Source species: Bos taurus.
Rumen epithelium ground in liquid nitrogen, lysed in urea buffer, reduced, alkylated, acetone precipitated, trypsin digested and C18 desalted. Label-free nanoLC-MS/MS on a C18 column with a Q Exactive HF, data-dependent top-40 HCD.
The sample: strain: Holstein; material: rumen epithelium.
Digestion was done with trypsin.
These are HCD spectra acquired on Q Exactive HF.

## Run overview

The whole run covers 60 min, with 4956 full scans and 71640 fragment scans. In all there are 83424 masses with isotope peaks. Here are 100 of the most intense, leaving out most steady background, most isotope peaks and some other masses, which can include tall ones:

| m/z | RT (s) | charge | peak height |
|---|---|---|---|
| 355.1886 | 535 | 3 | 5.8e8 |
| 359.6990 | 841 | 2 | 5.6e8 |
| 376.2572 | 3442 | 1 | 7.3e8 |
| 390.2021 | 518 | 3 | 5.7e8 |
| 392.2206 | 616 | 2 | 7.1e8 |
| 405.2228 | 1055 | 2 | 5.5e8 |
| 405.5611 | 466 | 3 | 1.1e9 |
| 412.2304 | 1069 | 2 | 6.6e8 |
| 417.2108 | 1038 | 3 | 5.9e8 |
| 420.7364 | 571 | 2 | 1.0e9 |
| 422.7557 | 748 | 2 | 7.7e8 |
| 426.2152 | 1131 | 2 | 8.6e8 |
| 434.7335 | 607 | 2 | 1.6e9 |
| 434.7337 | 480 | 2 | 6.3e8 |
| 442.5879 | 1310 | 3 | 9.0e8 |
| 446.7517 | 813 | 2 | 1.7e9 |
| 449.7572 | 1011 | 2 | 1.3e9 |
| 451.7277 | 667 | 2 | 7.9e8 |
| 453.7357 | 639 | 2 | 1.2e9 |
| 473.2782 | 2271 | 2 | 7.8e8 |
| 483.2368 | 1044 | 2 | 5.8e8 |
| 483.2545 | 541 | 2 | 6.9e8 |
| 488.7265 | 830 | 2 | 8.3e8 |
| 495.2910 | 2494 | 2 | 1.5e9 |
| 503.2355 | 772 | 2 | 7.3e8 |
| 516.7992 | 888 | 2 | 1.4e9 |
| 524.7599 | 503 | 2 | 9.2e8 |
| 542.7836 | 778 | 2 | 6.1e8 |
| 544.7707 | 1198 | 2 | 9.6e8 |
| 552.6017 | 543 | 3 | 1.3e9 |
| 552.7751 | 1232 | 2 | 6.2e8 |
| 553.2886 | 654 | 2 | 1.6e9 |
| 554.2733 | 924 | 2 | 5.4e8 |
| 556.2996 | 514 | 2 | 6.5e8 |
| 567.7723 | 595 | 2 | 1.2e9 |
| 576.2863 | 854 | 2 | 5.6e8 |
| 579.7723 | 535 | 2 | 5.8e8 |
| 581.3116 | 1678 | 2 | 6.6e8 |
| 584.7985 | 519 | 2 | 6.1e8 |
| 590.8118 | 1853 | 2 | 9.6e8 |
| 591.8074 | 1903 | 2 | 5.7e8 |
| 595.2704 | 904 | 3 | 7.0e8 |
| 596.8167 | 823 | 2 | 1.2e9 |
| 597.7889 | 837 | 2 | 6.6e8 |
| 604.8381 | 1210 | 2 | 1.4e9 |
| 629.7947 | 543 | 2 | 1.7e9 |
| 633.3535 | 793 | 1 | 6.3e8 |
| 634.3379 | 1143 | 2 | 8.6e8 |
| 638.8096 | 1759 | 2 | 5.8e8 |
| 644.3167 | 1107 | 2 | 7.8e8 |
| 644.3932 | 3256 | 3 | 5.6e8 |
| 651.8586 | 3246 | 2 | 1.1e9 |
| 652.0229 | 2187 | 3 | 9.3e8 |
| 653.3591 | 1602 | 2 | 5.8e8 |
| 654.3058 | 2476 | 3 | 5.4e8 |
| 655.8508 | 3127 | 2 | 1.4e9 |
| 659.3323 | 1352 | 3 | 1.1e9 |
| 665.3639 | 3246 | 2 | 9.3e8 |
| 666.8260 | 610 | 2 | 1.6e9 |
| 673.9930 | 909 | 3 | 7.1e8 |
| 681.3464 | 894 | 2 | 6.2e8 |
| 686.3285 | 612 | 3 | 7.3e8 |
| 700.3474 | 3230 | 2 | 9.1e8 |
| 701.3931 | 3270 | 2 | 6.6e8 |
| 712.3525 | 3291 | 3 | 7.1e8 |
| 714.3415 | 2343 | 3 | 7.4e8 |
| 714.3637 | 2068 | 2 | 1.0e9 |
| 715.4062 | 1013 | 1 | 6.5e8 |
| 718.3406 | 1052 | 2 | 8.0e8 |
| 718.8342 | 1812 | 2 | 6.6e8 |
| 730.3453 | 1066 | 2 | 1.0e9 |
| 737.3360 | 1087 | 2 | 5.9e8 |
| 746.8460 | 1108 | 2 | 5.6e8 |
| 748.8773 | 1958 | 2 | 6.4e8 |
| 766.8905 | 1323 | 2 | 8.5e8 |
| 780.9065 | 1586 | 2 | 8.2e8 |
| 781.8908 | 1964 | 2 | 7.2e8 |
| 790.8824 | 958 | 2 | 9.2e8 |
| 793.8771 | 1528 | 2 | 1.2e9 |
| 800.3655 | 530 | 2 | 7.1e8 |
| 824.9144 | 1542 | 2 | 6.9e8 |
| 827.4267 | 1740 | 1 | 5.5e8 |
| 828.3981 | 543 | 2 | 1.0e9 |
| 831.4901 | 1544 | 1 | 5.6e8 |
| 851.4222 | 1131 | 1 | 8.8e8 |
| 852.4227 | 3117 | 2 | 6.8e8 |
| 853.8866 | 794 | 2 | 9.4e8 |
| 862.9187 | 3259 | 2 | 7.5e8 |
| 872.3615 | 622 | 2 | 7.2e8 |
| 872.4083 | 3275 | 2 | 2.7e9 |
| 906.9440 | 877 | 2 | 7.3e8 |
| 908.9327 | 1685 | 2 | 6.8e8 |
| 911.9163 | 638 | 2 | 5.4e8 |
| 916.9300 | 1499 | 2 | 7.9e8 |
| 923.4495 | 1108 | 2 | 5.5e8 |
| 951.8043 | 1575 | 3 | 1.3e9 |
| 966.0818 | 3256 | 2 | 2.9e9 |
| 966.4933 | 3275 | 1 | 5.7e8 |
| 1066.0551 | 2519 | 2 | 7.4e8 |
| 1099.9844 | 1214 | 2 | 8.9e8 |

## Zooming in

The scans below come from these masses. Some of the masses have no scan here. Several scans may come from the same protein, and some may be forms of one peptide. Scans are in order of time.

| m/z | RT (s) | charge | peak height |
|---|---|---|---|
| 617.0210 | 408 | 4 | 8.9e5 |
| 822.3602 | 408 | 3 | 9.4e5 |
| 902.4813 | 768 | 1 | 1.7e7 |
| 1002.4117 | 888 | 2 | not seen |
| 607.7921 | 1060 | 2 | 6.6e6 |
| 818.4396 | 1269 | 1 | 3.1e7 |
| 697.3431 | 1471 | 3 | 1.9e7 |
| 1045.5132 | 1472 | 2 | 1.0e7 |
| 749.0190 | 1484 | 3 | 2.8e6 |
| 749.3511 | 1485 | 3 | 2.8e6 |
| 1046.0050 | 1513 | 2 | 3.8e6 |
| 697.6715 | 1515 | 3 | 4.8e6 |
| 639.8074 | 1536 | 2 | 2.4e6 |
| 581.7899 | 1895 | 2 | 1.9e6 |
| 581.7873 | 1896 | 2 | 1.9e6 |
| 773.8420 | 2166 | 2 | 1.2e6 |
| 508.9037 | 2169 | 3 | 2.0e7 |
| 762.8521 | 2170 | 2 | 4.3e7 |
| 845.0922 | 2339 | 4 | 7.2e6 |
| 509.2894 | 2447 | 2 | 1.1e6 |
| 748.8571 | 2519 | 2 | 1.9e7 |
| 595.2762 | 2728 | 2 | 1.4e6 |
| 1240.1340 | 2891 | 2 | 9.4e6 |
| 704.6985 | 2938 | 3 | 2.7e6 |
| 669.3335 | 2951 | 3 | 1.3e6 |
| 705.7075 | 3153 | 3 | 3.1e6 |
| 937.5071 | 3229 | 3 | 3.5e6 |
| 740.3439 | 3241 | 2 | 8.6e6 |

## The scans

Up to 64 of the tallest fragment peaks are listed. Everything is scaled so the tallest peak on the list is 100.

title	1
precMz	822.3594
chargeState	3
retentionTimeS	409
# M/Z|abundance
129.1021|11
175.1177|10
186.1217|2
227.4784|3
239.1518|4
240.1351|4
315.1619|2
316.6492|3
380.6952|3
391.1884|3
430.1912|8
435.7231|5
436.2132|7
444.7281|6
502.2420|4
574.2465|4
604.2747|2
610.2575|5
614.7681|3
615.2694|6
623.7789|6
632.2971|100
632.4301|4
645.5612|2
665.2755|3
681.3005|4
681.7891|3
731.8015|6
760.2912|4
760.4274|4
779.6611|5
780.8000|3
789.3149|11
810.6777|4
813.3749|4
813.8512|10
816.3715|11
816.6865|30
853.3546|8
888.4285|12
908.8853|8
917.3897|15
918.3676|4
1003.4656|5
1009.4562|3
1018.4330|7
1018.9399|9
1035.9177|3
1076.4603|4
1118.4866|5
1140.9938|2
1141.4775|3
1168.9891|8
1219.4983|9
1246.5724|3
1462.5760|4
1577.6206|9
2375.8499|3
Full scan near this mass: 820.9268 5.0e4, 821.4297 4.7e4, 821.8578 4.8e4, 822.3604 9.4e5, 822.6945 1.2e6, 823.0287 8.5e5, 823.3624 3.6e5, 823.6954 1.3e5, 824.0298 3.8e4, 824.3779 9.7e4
Fragment ions:
- y1 +R, 175.1177
- y3 +SE, 391.1884
- y6 +PGS, 632.2971
- y6^2, 316.6492
- y7^2 +K, 380.6952
- y8^2 +Q, 444.7281
- y9 +D, 1003.4656
- y9^2, 502.2420
- y10 +D, 1118.4866
- y11 +Q, 1246.5724
- y11^2, 623.7789
- y12^2 +D, 681.3005
- y19^2, 1018.4330
- y22^2 +GED, 1168.9891
- y22^3, 779.6611
- b2 +KG, 186.1217
- b3 +E, 315.1619
- b4 +D, 430.1912
- b6 +GS, 574.2465
- b12, 1219.4983
- b12^2, 610.2575
- b14 +QD, 1462.5760
- b14^2, 731.8015
- b15 +D, 1577.6206
- b15^2, 789.3149
- b16^2 +Q, 853.3546
- b17^2 +K, 917.3897
- y6-NH3, 615.2694
- y8-H2O^2, 435.7231
- y8-NH3^2, 436.2132
- y19-H2O^2, 1009.4562
- b13-H2O^2, 665.2755
- b15-NH3^2, 780.8000
- b17-NH3^2, 908.8853
- precursor-H2O^3, 816.3715
- precursor-NH3^3, 816.6865
- y19^2 iso1, 1018.9399
Top candidate: KGEDGSGEKSEDQDDQKPGSSER, 0.99

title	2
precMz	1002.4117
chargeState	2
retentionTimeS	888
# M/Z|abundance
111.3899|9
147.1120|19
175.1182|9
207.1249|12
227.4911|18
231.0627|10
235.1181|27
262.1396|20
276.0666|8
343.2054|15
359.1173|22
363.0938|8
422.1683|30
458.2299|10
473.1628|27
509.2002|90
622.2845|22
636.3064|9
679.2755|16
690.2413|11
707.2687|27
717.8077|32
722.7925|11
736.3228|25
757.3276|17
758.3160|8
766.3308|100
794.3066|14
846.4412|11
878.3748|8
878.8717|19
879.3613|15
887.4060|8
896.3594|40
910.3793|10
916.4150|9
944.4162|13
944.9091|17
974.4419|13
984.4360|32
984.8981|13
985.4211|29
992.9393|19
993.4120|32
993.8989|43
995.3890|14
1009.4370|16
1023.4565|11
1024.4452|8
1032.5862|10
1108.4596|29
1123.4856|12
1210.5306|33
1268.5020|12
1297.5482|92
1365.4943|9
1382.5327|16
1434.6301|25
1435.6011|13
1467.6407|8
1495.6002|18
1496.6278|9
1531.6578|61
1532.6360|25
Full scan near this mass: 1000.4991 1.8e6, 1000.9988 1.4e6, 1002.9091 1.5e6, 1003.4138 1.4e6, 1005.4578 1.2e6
Fragment ions:
- y1 +K, 147.1120
- y2 +D, 262.1396
- y3 +C(cam), 422.1683
- y4 +S, 509.2002
- y5 +I, 622.2845
- y6 +N, 736.3228
- y7 +C(cam), 896.3594
- y8 +I, 1009.4370
- y9 +N, 1123.4856
- y10 +S, 1210.5306
- y11 +S, 1297.5482
- y12 +H, 1434.6301
- y12^2, 717.8077
- y13 +P, 1531.6578
- y13^2, 766.3308
- y16^2 +DQN, 944.9091
- b2 +DD, 231.0627
- b3 +Q, 359.1173
- b4 +N, 473.1628
- b6 +PH, 707.2687
- b7 +S, 794.3066
- b9 +SN, 995.3890
- b10 +I, 1108.4596
- b11 +C(cam), 1268.5020
- b12 +N, 1382.5327
- b13 +I, 1495.6002
- y13-H2O^2, 757.3276
- y15-H2O^2, 878.3748
- y15-NH3^2, 878.8717
- b6-NH3, 690.2413
- b12-NH3, 1365.4943
- a6, 679.2755
- precursor-H2O^2, 993.4120
- precursor-NH3^2, 993.8989
- internal-PH-CO, 207.1249
- internal-PH, 235.1181
- internal-C(cam)D, 276.0666
- internal-SC(cam)D, 363.0938
- internal-PHSSNI, 636.3064
Top candidate: DDQNPHSSNIC(cam)NISC(cam)DK, 0.99

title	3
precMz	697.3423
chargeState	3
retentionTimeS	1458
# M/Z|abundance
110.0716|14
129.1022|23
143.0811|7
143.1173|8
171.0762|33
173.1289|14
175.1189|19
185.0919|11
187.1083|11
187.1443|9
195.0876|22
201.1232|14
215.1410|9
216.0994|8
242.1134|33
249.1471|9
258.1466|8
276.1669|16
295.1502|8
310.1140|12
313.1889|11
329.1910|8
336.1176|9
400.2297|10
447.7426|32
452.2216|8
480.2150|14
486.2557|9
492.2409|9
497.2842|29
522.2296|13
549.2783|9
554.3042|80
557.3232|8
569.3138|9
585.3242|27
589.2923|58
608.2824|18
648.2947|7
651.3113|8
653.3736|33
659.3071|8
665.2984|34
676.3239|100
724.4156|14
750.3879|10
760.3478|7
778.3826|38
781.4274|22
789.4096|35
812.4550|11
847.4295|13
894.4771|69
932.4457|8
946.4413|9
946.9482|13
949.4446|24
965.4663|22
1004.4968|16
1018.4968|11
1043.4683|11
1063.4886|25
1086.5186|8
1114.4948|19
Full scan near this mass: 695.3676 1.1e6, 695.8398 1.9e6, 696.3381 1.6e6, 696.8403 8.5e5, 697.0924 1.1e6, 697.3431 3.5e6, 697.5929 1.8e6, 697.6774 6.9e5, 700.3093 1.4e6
Fragment ions:
- y1 +R, 175.1189
- y2 +T, 276.1669
- y4 +SE, 492.2409
- y5 +P, 589.2923
- y5^2, 295.1502
- y6 +S, 676.3239
- y7 +I, 789.4096
- y8 +C(cam), 949.4446
- y9 +N, 1063.4886
- b2 +KE, 258.1466
- b4 +DI, 486.2557
- b5 +V, 585.3242
- b7 +LN, 812.4550
- b11^2, 651.3113
Top candidate: KEDIVLNSQNC(cam)ISPSETR, 0.99

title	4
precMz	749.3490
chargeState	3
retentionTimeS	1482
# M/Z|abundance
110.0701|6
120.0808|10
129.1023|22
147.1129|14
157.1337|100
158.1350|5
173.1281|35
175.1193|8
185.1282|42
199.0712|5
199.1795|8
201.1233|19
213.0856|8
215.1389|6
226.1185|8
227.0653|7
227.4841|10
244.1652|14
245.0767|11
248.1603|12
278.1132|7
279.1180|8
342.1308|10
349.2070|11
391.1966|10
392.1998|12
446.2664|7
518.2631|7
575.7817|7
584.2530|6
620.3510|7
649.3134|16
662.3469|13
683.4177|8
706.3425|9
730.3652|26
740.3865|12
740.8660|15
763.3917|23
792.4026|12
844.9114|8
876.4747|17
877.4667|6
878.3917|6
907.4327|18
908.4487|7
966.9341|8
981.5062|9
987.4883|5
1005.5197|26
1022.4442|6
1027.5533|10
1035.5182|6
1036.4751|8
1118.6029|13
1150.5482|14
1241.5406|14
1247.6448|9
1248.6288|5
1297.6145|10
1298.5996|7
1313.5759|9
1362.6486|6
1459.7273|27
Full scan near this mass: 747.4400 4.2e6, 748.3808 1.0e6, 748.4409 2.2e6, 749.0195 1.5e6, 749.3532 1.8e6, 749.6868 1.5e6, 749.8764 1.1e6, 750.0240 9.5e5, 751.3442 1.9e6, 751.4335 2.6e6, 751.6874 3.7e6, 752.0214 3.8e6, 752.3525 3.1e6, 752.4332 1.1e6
Fragment ions:
- y1 +K, 147.1129
- y4 +GNK, 446.2664
- y6 +SE, 662.3469
- y7 +T, 763.3917
- y8 +I, 876.4747
- y9 +E, 1005.5197
- y10 +I, 1118.6029
- y11 +E, 1247.6448
- y13 +PD, 1459.7273
- y13^2, 730.3652
- y16^2 +GGN(deam), 844.9114
- y18^2 +DE, 966.9341
- b2 +AI, 185.1282
- y1-H2O, 129.1023
- y19-H2O^2, 1022.4442
- a2, 157.1337
- internal-N(deam)P, 213.0856
- internal-IT, 215.1389
- internal-ED-H2O, 227.0653
- internal-ED, 245.0767
- internal-PDE, 342.1308
- internal-PDEIE, 584.2530
- a2 iso1, 158.1350
Top candidate: AIEDEGGN(deam)PDEIEITSEGNKK, 0.95

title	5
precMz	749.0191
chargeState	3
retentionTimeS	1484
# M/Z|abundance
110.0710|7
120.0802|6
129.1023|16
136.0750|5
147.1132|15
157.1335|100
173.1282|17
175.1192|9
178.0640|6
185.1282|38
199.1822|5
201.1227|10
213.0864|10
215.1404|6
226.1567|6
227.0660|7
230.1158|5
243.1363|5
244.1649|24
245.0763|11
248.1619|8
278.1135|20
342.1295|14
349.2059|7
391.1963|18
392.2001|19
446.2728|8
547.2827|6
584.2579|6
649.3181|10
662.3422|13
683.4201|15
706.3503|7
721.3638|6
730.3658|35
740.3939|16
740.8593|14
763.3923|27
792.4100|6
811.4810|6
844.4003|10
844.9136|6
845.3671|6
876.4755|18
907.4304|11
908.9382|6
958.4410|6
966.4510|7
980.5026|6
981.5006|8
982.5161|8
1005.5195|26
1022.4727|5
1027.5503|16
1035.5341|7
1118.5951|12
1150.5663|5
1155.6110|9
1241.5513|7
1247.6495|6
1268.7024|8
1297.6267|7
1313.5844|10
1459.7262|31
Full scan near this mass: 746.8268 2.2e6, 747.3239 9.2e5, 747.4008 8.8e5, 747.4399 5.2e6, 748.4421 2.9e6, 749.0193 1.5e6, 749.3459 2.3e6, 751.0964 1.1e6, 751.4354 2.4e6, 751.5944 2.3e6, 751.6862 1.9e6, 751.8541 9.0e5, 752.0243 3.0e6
Relative to scan 4, the neutral mass is about 0.99 Da lighter. Recurring here: scan 4's y6, y7, y8, y9, y10, y11, y13 and y13^2. Moved by the same mass, divided by the ion's charge: scan 4's y16^2 to 844.4003, y18^2 to 966.4510.
Fragment ions:
- y1 +K, 147.1132
- y4 +GNK, 446.2728
- y6 +SE, 662.3422
- y7 +T, 763.3923
- y8 +I, 876.4755
- y9 +E, 1005.5195
- y10 +I, 1118.5951
- y11 +E, 1247.6495
- y13 +PD, 1459.7262
- y13^2, 730.3658
- y16^2 +GGN, 844.4003
- y17^2 +E, 908.9382
- y18^2 +D, 966.4510
- b2 +AI, 185.1282
- y1-H2O, 129.1023
- y13-H2O^2, 721.3638
- a2, 157.1335
- internal-PD, 213.0864
- internal-IT, 215.1404
- internal-ED-H2O, 227.0660
- internal-ED, 245.0763
- internal-PDE, 342.1295
- internal-PDEIE, 584.2579
Top candidate: AIEDEGGNPDEIEITSEGNKK, 0.99
Probably co-isolated: QTLQSEQPLQVAR (2+), giving y1 175.1192, y6 683.4201, y7 811.4810, y9 1027.5503, y10 1155.6110

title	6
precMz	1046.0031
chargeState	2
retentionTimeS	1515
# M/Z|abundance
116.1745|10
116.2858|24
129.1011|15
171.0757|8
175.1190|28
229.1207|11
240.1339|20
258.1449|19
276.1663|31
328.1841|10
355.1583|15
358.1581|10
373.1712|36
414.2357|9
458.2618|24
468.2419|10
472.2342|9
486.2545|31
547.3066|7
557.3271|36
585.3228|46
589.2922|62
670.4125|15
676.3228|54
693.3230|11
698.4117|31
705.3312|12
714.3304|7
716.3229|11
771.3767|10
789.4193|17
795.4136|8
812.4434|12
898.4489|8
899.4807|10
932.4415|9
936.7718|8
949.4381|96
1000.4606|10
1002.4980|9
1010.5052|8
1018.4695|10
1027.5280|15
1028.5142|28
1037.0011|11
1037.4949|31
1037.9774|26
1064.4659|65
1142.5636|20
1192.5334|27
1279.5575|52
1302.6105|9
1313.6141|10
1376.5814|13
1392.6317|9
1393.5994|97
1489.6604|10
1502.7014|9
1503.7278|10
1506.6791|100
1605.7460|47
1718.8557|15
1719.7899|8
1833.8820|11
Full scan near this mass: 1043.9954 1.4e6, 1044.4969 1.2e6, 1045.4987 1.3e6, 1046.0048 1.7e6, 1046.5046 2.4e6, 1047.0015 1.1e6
Compared with scan 3, the neutral mass is about 0.99 Da heavier. Recurring here: scan 3's b5, b7, y1, y2, y5, y6, y7 and y8. Moved by the same mass: scan 3's y9 to 1064.4659.
Fragment ions:
- y1 +R, 175.1190
- y2 +T, 276.1663
- y5 +PSE, 589.2922
- y6 +S, 676.3228
- y7 +I, 789.4193
- y8 +C(cam), 949.4381
- y9 +N(deam), 1064.4659
- y10 +Q, 1192.5334
- y11 +S, 1279.5575
- y12 +N, 1393.5994
- y13 +L, 1506.6791
- y14 +V, 1605.7460
- y15 +I, 1718.8557
- y16 +D, 1833.8820
- b2 +KE, 258.1449
- b3 +D, 373.1712
- b4 +I, 486.2545
- b5 +V, 585.3228
- b6 +L, 698.4117
- b7 +N, 812.4434
- b8 +S, 899.4807
- b9 +Q, 1027.5280
- b10 +N(deam), 1142.5636
- b11 +C(cam), 1302.6105
- b13 +IS, 1502.7014
- y12-NH3, 1376.5814
- y13-NH3, 1489.6604
- b2-H2O, 240.1339
- b3-H2O, 355.1583
- b4-H2O, 468.2419
- b7-NH3, 795.4136
- b9-NH3, 1010.5052
- a4, 458.2618
- a5, 557.3271
- a6, 670.4125
- precursor-H2O^2, 1037.0011
- precursor-NH3^2, 1037.4949
- internal-DIV, 328.1841
- internal-EDI, 358.1581
- internal-VLNS, 414.2357
Top candidate: KEDIVLNSQN(deam)C(cam)ISPSETR, 0.99

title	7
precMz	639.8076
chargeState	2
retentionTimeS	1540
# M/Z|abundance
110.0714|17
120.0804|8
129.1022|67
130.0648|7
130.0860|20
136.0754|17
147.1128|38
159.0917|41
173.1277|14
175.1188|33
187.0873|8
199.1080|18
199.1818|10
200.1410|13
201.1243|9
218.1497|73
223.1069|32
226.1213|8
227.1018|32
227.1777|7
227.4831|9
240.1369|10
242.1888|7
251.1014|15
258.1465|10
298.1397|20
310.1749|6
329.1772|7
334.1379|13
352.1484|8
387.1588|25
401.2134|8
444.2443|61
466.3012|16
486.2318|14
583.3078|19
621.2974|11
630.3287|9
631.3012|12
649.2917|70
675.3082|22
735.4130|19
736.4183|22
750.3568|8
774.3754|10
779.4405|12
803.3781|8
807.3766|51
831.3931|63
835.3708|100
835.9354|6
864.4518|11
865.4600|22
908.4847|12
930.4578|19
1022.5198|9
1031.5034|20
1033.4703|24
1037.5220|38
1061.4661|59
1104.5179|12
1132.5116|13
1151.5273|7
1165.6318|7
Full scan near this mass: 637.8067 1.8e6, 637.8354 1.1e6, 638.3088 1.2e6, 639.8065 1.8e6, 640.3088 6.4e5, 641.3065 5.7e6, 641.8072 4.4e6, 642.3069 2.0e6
Fragment ions:
- y1 +K, 147.1128
- y2 +A, 218.1497
- y4 +PE, 444.2443
- y5 +W, 630.3287
- b3 +RDD, 387.1588
- b4 +V, 486.2318
- b5 +Y, 649.2917
- b6 +W, 835.3708
- b8 +PE, 1061.4661
- b9 +A, 1132.5116
- y1-H2O, 129.1022
- y1-NH3, 130.0860
- y2-H2O, 200.1410
- y2-NH3, 201.1243
- y3-H2O, 329.1772
- a5, 621.2974
- a6, 807.3766
- a8, 1033.4703
- precursor-NH3^2, 631.3012
- internal-PE-CO, 199.1080
- internal-PE, 227.1018
- internal-PEA, 298.1397
- Y immonium, 136.0754
- W immonium, 159.0917
Top candidate: RDDVYWPEAK, 0.99

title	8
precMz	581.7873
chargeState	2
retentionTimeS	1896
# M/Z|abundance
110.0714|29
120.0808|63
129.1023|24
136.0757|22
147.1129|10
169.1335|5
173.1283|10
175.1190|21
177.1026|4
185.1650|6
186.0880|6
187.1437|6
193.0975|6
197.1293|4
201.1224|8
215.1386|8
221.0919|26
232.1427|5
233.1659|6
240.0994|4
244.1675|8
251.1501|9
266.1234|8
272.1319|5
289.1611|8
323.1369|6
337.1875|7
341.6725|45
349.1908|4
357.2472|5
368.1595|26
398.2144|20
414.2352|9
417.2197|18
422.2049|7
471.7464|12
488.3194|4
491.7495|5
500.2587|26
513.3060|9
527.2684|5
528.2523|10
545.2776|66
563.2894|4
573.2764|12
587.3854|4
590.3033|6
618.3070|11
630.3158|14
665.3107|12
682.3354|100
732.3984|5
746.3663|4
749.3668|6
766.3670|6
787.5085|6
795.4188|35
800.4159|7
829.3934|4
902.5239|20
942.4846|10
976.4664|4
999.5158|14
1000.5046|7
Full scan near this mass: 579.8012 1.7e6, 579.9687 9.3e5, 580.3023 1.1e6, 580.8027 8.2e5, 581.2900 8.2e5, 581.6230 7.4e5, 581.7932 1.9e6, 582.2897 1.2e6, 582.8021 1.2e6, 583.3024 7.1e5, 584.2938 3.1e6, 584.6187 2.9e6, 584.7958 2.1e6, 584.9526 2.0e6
Fragment ions:
- y1 +R, 175.1190
- y2 +N, 289.1611
- y3 +Q, 417.2197
- y4 +Q, 545.2776
- y5 +H, 682.3354
- y5^2, 341.6725
- y6 +L, 795.4188
- y6^2, 398.2144
- y7 +F, 942.4846
- y7^2, 471.7464
- y8 +G, 999.5158
- y8^2, 500.2587
- b2 +YG, 221.0919
- b3 +F, 368.1595
- b5 +LH, 618.3070
- b6 +Q, 746.3663
- y2-NH3, 272.1319
- y4-H2O, 527.2684
- y4-NH3, 528.2523
- y5-NH3, 665.3107
- y8-NH3^2, 491.7495
- a2, 193.0975
- a5, 590.3033
- precursor-NH3^2, 573.2764
- internal-LH, 251.1501
- internal-HQ, 266.1234
- H immonium, 110.0714
- F immonium, 120.0808
- Y immonium, 136.0757
Top candidate: YGFLHQQNR, 0.99

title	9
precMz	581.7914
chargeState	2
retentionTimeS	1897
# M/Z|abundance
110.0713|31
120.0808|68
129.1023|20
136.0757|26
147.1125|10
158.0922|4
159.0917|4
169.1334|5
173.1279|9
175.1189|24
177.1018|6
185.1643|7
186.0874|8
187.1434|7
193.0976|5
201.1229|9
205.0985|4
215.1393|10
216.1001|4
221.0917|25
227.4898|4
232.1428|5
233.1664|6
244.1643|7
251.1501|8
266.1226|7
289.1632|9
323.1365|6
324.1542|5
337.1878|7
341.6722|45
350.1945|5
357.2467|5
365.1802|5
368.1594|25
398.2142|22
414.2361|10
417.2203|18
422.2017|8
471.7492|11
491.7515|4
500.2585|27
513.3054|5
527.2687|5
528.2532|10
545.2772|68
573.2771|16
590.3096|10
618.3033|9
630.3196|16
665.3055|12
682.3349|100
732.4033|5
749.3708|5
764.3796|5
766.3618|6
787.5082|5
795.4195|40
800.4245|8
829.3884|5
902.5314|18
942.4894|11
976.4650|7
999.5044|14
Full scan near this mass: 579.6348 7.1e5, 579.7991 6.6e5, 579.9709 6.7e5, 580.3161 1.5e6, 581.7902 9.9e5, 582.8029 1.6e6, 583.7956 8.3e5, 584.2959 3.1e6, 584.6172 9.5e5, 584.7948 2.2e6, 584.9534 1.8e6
The same precursor as scan 8 and at about the same time. Recurring here: scan 8's y5, y5^2, y6, y6^2, y7, y7^2, y8 and y8^2.
Fragment ions:
- y1 +R, 175.1189
- y2 +N, 289.1632
- y3 +Q, 417.2203
- y4 +Q, 545.2772
- y5 +H, 682.3349
- y5^2, 341.6722
- y6 +L, 795.4195
- y6^2, 398.2142
- y7 +F, 942.4894
- y7^2, 471.7492
- y8 +G, 999.5044
- y8^2, 500.2585
- b2 +YG, 221.0917
- b3 +F, 368.1594
- b5 +LH, 618.3033
- y1-NH3, 158.0922
- y4-H2O, 527.2687
- y4-NH3, 528.2532
- y5-NH3, 665.3055
- a2, 193.0976
- a5, 590.3096
- precursor-NH3^2, 573.2771
- internal-GF-CO, 177.1018
- internal-GF, 205.0985
- internal-LH, 251.1501
- internal-HQ, 266.1226
- H immonium, 110.0713
- F immonium, 120.0808
- Y immonium, 136.0757
Top candidate: YGFLHQQNR, 0.99

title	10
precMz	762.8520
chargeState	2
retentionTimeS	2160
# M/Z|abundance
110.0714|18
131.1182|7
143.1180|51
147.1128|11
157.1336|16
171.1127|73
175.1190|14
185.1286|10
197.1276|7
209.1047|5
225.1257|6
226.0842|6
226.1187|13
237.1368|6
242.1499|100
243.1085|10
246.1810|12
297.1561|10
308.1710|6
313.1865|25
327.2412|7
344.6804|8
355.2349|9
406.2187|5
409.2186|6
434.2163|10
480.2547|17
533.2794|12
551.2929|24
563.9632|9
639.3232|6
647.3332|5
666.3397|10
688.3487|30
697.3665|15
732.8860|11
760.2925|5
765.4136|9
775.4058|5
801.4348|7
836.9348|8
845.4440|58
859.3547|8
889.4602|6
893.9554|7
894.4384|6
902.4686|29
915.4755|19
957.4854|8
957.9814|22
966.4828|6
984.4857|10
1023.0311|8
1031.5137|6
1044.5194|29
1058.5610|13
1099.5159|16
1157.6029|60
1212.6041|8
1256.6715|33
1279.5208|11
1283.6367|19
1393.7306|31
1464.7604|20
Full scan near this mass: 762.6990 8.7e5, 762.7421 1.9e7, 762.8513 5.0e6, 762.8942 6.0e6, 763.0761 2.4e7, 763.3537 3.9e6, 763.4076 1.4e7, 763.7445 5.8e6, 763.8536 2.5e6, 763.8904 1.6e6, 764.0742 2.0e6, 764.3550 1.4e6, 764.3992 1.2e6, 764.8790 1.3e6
Fragment ions:
- y1 +K, 147.1128
- y2 +V, 246.1810
- y6, 666.3397
- y7 +V, 765.4136
- y8 +H, 902.4686
- y9 +E, 1031.5137
- b7, 760.2925
- b8 +V, 859.3547
- b12, 1279.5208
- H immonium, 110.0714
Top candidate: DSSGFEHVFSGEVK, 0.90
Probably co-isolated: AVALQNPQAHVIENLHAAAYR (3+), giving b2 171.1127, y1 175.1190, b3 242.1499, b4 355.2349, y3 409.2186, y4 480.2547, y5 551.2929, y6 688.3487, y7 801.4348, y8 915.4755, y9 1044.5194, y10 1157.6029, y11 1256.6715, y12 1393.7306, y13 1464.7604

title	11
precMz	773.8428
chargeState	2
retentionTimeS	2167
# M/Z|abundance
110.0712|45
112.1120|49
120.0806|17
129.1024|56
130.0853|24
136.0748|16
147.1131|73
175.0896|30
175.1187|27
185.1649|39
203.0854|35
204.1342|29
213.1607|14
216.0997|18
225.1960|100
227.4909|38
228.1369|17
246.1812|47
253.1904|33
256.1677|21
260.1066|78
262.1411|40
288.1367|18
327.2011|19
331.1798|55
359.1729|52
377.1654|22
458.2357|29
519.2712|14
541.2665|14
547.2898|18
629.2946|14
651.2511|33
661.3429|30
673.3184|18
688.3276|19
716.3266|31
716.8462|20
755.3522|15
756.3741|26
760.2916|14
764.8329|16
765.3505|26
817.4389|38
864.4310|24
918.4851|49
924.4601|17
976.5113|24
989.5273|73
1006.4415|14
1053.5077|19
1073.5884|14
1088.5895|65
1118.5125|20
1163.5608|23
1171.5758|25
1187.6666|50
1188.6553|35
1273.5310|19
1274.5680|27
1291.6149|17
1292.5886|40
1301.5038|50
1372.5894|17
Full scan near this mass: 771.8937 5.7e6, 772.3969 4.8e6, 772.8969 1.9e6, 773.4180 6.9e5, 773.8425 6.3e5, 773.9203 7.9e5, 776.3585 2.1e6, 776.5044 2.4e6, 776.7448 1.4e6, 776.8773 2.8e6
Relative to scan 10, the neutral mass is about 21.98 Da heavier. Recurring here: that scan's b7, y1 and y2. Shifted by that mass: scan 10's b12 to 1301.5038, y6 to 688.3276, y8 to 924.4601, y9 to 1053.5077.
Fragment ions:
- y1 +K, 147.1131
- y2 +V, 246.1812
- y5 +SGE(na), 541.2665
- y6 +F, 688.3276
- y8 +HV, 924.4601
- y9 +E, 1053.5077
- y11^2 +GF, 629.2946
- y13^2 +SS, 716.3266
- b7, 760.2916
- b9 +VF, 1006.4415
- b12 +SGE(na), 1301.5038
- b12^2, 651.2511
- y1-H2O, 129.1024
- y1-NH3, 130.0853
- precursor-H2O^2, 764.8329
- H immonium, 110.0712
- F immonium, 120.0806
Top candidate: DSSGFEHVFSGEVK, carrying a sodium ion in place of a proton (+21.982 Da) at an undetermined site, 0.90

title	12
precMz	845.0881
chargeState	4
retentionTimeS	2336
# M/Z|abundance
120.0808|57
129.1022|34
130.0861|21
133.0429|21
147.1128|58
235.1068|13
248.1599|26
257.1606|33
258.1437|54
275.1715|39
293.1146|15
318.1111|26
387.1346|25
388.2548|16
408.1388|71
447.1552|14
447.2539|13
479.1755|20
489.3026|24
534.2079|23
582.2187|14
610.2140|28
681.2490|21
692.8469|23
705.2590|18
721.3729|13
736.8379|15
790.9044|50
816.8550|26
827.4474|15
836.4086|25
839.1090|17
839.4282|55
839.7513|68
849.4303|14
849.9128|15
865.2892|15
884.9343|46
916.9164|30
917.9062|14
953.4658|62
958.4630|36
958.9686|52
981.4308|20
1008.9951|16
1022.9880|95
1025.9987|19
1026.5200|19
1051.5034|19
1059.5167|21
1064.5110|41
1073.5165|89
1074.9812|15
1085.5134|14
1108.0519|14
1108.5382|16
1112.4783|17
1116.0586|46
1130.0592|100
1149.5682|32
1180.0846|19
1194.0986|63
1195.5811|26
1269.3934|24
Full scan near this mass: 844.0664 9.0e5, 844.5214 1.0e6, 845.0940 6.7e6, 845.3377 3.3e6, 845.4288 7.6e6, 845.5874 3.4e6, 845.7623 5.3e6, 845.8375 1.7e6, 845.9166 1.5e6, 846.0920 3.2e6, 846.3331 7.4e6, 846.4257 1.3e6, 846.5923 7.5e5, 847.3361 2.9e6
Fragment ions:
- y1 +K, 147.1128
- y2 +T, 248.1599
- y7, 721.3729
- y11, 1149.5682
- y14^2 +GHE, 736.8379
- y15^2 +C(cam), 816.8550
- y17^2 +SL, 916.9164
- y18^2 +E, 981.4308
- y20^2 +DF, 1112.4783
- b3 +C(cam)PE, 387.1346
- b4 +F, 534.2079
- b6 +GN, 705.2590
- b7 +C(cam), 865.2892
- b10 +C(cam)ED, 1269.3934
- y1-H2O, 129.1022
- y1-NH3, 130.0861
- a1, 133.0429
- internal-DFES, 479.1755
- F immonium, 120.0808
Top candidate: C(cam)PEFGNC(cam)C(cam)EDFESLC(cam)GHEGFSHSSDAITK, 0.99

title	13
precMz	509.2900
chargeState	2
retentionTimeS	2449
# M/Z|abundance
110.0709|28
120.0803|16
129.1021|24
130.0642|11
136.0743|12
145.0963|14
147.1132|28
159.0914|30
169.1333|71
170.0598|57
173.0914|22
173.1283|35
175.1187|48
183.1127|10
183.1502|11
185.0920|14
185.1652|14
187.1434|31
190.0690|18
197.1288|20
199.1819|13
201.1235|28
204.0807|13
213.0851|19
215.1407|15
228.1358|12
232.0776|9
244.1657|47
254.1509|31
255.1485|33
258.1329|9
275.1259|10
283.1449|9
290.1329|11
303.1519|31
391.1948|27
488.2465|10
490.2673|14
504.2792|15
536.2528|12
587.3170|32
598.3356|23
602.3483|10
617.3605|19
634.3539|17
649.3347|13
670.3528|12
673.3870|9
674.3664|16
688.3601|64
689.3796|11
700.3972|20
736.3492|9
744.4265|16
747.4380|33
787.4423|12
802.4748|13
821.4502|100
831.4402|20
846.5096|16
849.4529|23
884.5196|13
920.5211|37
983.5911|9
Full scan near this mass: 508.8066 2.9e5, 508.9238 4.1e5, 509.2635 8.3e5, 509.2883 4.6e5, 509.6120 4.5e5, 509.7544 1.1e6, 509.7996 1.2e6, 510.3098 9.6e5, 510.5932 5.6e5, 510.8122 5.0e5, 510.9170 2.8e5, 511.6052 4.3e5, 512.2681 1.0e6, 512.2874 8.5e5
Fragment ions:
- y1 +R, 175.1187
- y3 +SE, 391.1948
- y4 +L, 504.2792
- y5 +L, 617.3605
- y7 +GF, 821.4502
- y8 +V, 920.5211
- b2 +PV, 197.1288
- b3 +G, 254.1509
- a2, 169.1333
- F immonium, 120.0803
Top candidate: PVGFLLSER, 0.99

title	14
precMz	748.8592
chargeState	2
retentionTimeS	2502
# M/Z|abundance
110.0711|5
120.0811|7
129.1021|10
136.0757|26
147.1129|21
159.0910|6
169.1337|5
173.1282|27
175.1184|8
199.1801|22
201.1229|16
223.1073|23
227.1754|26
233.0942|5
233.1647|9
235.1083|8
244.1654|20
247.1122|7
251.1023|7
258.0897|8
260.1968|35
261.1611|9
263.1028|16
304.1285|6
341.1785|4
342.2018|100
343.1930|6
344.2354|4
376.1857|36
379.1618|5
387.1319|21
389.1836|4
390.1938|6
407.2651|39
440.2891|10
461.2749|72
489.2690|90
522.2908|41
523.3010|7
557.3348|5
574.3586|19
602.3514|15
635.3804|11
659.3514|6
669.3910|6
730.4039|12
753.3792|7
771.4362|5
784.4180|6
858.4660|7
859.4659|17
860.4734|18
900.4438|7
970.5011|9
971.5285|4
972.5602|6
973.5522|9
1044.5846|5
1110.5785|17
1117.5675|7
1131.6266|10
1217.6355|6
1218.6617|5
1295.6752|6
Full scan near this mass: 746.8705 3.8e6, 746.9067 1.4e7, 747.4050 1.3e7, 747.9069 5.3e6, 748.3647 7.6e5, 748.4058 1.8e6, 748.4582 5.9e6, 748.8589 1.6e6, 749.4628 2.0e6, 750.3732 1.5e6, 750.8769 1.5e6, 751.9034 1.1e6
Fragment ions:
- y1 +K, 147.1129
- y3 +NE, 390.1938
- y4 +V, 489.2690
- y6 +TY, 753.3792
- y7 +F, 900.4438
- y9 +PL, 1110.5785
- b2 +C(cam)P, 258.0897
- b3 +E, 387.1319
- y1-H2O, 129.1021
- F immonium, 120.0811
- Y immonium, 136.0757
Top candidate: C(cam)PEPLFTYVNEK, 0.99
Probably co-isolated: SYQFWDTQPVPK (2+), giving y2 244.1654, b2 251.1023, b3 379.1618, y6 669.3910, y7 784.4180, y8 970.5011, y9 1117.5675

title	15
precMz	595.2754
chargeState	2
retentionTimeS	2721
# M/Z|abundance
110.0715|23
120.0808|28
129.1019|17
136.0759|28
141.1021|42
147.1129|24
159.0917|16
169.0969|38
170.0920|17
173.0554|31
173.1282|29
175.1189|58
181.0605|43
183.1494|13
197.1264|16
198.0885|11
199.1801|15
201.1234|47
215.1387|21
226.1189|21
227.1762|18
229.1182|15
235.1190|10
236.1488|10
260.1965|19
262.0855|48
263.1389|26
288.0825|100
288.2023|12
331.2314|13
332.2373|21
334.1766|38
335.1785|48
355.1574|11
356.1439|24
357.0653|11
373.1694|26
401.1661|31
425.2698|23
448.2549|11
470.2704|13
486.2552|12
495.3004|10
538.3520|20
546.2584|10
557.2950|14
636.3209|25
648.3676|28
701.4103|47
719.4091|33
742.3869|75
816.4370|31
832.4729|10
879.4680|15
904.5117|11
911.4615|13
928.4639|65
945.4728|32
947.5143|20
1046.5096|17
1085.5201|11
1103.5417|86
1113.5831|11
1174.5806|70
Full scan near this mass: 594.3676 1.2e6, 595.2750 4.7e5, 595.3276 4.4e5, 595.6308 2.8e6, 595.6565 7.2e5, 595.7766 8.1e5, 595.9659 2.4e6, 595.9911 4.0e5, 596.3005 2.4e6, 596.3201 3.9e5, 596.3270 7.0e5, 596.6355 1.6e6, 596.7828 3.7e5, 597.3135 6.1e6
Fragment ions:
- y1 +R, 175.1189
- y6, 742.3869
- y7 +W, 928.4639
- b2 +NM(ox), 262.0855
- b2-CH4SO, 198.0885
- F immonium, 120.0808
- Y immonium, 136.0759
- W immonium, 159.0917
Top candidate: NM(ox)WFGLYSR, 0.90
Probably co-isolated: GDDLLPAGTEDYIHIR (3+), giving b2 173.0554, b3 288.0825, y2 288.2023, b4 401.1661, y5 701.4103, y6 816.4370, y7 945.4728, y9 1103.5417, y10 1174.5806

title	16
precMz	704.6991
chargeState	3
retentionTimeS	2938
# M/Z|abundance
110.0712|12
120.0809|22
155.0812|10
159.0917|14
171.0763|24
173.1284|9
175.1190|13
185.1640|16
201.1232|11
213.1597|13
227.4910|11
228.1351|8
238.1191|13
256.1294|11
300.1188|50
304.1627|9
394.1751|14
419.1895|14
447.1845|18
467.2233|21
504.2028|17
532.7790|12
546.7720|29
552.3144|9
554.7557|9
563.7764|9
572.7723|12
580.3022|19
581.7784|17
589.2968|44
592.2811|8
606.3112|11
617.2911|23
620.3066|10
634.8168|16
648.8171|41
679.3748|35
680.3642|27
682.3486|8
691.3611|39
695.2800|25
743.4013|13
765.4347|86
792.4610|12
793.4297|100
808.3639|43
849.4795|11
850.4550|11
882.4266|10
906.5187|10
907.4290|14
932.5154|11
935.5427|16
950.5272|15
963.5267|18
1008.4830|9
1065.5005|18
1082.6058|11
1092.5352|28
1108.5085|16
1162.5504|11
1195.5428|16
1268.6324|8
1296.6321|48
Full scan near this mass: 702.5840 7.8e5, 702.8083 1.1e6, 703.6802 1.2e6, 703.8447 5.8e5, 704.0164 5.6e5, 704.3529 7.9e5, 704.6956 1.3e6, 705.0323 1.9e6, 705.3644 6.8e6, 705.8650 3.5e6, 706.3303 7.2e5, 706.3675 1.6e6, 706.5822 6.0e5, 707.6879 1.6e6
Fragment ions:
- y3 +C(cam)SK, 394.1751
- y5 +DW, 695.2800
- y6 +L, 808.3639
- y7 +V, 907.4290
- y8 +T, 1008.4830
- y9 +G, 1065.5005
- y10 +P, 1162.5504
- y10^2, 581.7784
- b2 +IS, 201.1232
- b4 +EH, 467.2233
- b5 +I, 580.3022
- b6 +V, 679.3748
- b7 +I, 792.4610
- b8 +G, 849.4795
- b9 +T, 950.5272
- y10-H2O^2, 572.7723
- b9-H2O, 932.5154
- a2, 173.1284
- a5, 552.3144
- internal-GTP-H2O, 238.1191
- internal-GTP, 256.1294
- H immonium, 110.0712
- W immonium, 159.0917
Top candidate: ISEHIVIGTPGTVLDWC(cam)SK, 0.99

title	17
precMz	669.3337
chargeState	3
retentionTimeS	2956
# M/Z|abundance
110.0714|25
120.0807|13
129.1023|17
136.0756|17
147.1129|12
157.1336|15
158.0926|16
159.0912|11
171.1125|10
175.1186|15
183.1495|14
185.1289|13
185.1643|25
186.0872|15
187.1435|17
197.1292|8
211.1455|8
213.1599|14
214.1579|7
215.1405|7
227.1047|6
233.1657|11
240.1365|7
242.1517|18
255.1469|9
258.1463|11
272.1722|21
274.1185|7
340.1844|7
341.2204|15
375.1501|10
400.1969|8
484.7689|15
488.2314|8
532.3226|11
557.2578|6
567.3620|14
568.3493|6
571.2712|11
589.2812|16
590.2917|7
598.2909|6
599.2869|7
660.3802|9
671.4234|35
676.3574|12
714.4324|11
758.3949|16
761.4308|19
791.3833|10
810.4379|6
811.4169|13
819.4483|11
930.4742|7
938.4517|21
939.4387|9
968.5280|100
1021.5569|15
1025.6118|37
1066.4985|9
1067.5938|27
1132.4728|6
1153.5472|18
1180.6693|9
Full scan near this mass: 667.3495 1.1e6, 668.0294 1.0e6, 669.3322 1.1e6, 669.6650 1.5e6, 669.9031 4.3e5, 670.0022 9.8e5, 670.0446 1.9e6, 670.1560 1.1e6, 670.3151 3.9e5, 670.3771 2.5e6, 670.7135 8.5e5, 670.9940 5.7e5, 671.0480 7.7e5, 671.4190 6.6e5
Fragment ions: none made
Top candidate: unassigned

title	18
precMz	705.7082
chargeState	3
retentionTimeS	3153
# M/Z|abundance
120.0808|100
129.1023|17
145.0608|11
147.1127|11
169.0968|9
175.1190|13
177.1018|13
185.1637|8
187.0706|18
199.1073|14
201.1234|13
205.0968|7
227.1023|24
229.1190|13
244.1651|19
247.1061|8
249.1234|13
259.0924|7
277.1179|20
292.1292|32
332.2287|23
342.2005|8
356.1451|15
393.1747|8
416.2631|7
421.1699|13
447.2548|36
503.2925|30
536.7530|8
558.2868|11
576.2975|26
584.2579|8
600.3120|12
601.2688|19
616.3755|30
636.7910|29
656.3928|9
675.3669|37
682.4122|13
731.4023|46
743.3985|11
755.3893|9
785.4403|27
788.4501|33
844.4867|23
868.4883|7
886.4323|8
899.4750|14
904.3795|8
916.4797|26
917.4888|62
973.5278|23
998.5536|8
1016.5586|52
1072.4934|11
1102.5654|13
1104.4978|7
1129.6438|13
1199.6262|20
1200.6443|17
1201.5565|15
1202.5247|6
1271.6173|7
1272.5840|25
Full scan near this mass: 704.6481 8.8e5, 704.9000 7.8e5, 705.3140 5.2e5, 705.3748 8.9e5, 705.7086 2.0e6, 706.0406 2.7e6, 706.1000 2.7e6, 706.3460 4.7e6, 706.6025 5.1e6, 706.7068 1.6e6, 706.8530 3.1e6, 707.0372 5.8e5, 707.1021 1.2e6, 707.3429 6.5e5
Fragment ions:
- y1 +R, 175.1190
- y3 +QL, 416.2631
- y4 +S, 503.2925
- y5 +I, 616.3755
- y6 +D, 731.4023
- y7 +L, 844.4867
- y8 +E, 973.5278
- y9 +E, 1102.5654
- y10 +P, 1199.6262
- y10^2, 600.3120
- b6, 656.3928
- b7 +E, 785.4403
- b8 +M, 916.4797
- b11 +PEE, 1271.6173
- internal-LDI, 342.2005
- internal-PEE, 356.1451
- internal-PEELD, 584.2579
Top candidate: KLDVSIEMPEELDISQLR, 0.99

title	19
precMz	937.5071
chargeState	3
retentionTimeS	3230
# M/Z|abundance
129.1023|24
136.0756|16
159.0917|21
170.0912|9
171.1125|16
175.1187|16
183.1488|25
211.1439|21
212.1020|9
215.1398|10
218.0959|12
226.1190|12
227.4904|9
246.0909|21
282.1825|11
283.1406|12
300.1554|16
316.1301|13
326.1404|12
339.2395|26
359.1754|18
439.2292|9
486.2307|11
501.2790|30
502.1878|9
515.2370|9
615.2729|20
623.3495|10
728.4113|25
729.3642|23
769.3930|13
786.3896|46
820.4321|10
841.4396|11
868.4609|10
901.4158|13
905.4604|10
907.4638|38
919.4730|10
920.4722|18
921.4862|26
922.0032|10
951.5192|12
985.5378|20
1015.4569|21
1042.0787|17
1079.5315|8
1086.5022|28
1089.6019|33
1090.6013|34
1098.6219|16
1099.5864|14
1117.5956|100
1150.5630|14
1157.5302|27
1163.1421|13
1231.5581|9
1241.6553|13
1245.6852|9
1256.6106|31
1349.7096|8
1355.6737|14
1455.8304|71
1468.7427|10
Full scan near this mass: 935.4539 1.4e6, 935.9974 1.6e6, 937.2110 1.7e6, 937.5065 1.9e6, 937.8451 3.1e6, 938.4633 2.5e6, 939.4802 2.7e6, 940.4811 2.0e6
Fragment ions:
- y1 +R, 175.1187
- y8, 820.4321
- y9 +S, 907.4638
- y11 +PL, 1117.5956
- y12 +K, 1245.6852
- y12^2, 623.3495
- y14 +PL, 1455.8304
- y14^2, 728.4113
- y19^2, 985.5378
- y20^2 +I, 1042.0787
- y21^2 +L, 1098.6219
- y22^2 +E, 1163.1421
- b2 +IG, 171.1125
- b3 +E, 300.1554
- b4 +W, 486.2307
- b5 +E, 615.2729
- b7 +LI, 841.4396
- b11, 1256.6106
- b12 +V, 1355.6737
- y11-H2O, 1099.5864
- y21-H2O^2, 1089.6019
- internal-PL-CO, 183.1488
- internal-PL, 211.1439
- internal-GPG, 212.1020
- internal-EW, 316.1301
- internal-PLK, 339.2395
- Y immonium, 136.0756
- W immonium, 159.0917
Top candidate: IGEWELIQESAVPLKPLSGPGYTGIR, 0.99

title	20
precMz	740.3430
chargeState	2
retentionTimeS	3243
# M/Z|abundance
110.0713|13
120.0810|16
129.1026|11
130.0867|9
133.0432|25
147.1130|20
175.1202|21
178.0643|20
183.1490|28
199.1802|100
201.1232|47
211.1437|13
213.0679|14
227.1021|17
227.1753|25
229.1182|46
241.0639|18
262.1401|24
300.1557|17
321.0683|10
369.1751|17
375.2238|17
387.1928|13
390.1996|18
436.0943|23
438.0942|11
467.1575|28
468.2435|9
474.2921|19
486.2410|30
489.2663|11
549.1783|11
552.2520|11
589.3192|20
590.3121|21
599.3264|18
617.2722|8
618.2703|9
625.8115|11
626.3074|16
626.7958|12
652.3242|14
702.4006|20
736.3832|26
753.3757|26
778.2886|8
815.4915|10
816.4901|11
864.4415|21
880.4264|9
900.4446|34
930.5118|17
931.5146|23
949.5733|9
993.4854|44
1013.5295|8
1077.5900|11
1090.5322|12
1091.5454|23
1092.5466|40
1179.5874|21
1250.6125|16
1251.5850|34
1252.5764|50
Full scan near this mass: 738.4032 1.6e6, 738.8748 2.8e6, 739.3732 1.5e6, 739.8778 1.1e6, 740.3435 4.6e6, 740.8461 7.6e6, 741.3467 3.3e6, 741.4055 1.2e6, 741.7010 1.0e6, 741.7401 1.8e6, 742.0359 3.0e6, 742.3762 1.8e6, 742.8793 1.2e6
Compared with scan 14, this peptide measures about 17.03 Da lighter. Recurring here: that scan's y1, y3, y4, y6 and y7. Moved by the same mass: that scan's b2 to 241.0639.
Fragment ions:
- y1 +K, 147.1130
- y3 +NE, 390.1996
- y4 +V, 489.2663
- y5 +Y, 652.3242
- y6 +T, 753.3757
- y7 +F, 900.4446
- y8 +L, 1013.5295
- b2 +C(pyrocam)P, 241.0639
- b4 +EP, 467.1575
- y1-H2O, 129.1026
- y1-NH3, 130.0867
- a2, 213.0679
- F immonium, 120.0810
Top candidate: C(pyrocam)PEPLFTYVNEK, 0.75 / none of these, 0.25

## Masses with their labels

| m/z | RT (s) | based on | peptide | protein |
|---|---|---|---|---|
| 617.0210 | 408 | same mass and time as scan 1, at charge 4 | KGEDGSGEKSEDQDDQKPGSSER | SAFB |
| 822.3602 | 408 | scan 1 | KGEDGSGEKSEDQDDQKPGSSER | SAFB |
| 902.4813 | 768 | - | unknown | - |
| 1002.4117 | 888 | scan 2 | DDQNPHSSNIC(cam)NISC(cam)DK | LALBA |
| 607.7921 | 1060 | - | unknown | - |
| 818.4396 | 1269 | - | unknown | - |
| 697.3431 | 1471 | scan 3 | KEDIVLNSQNC(cam)ISPSETR | ENDOU |
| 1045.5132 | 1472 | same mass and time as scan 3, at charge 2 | KEDIVLNSQNC(cam)ISPSETR | ENDOU |
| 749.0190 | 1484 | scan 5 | AIEDEGGNPDEIEITSEGNKK | SAFB |
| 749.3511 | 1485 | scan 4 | AIEDEGGN(deam)PDEIEITSEGNKK | SAFB |
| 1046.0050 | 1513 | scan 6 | KEDIVLNSQN(deam)C(cam)ISPSETR | ENDOU |
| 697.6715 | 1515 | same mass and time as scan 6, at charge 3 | KEDIVLNSQN(deam)C(cam)ISPSETR | ENDOU |
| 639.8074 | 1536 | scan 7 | RDDVYWPEAK | SAFB |
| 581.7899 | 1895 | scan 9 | YGFLHQQNR | ENDOU |
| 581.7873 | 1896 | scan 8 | YGFLHQQNR | ENDOU |
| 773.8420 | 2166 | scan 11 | DSSGFEHVFSGEVK with a sodium ion in place of a proton (+21.982 Da) (unlocalised) | ENDOU |
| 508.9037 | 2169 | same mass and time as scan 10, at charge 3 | DSSGFEHVFSGEVK | ENDOU |
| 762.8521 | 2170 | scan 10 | DSSGFEHVFSGEVK | ENDOU |
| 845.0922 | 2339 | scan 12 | C(cam)PEFGNC(cam)C(cam)EDFESLC(cam)GHEGFSHSSDAITK | ENDOU |
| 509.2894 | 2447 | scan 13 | PVGFLLSER | BCCIP |
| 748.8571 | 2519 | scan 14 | C(cam)PEPLFTYVNEK | ENDOU |
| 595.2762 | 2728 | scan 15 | NM(ox)WFGLYSR | ENDOU |
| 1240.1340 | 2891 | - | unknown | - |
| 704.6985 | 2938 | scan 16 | ISEHIVIGTPGTVLDWC(cam)SK | DDX19A |
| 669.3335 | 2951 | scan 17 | unknown | - |
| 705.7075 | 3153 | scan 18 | KLDVSIEMPEELDISQLR | USP5 |
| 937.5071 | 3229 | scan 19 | IGEWELIQESAVPLKPLSGPGYTGIR | USP5 |
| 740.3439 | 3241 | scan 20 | C(pyrocam)PEPLFTYVNEK (uncertain) | ENDOU, if the peptide is right |

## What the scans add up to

- Scans 1, 4, 5 and 7: 3 peptides of Scaffold attachment factor B (SAFB, A0AAF6DM79). These scans cover residues 122-142, 585-607 and 776-785 of its 961 residues.
- Scans 3, 6, 8, 9, 10, 11, 12, 14 and 15: 6 peptides of Uridylate-specific endoribonuclease (ENDOU, A6QLQ8). These scans cover residues 112-140, 160-177, 183-194, 246-254, 267-275 and 281-294 of its 413 residues. Scan 20 may belong here too.
- Scans 18 and 19: 2 peptides of Ubiquitin carboxyl-terminal hydrolase (USP5, F1N3P2). These scans cover residues 304-329 and 586-603 of its 858 residues.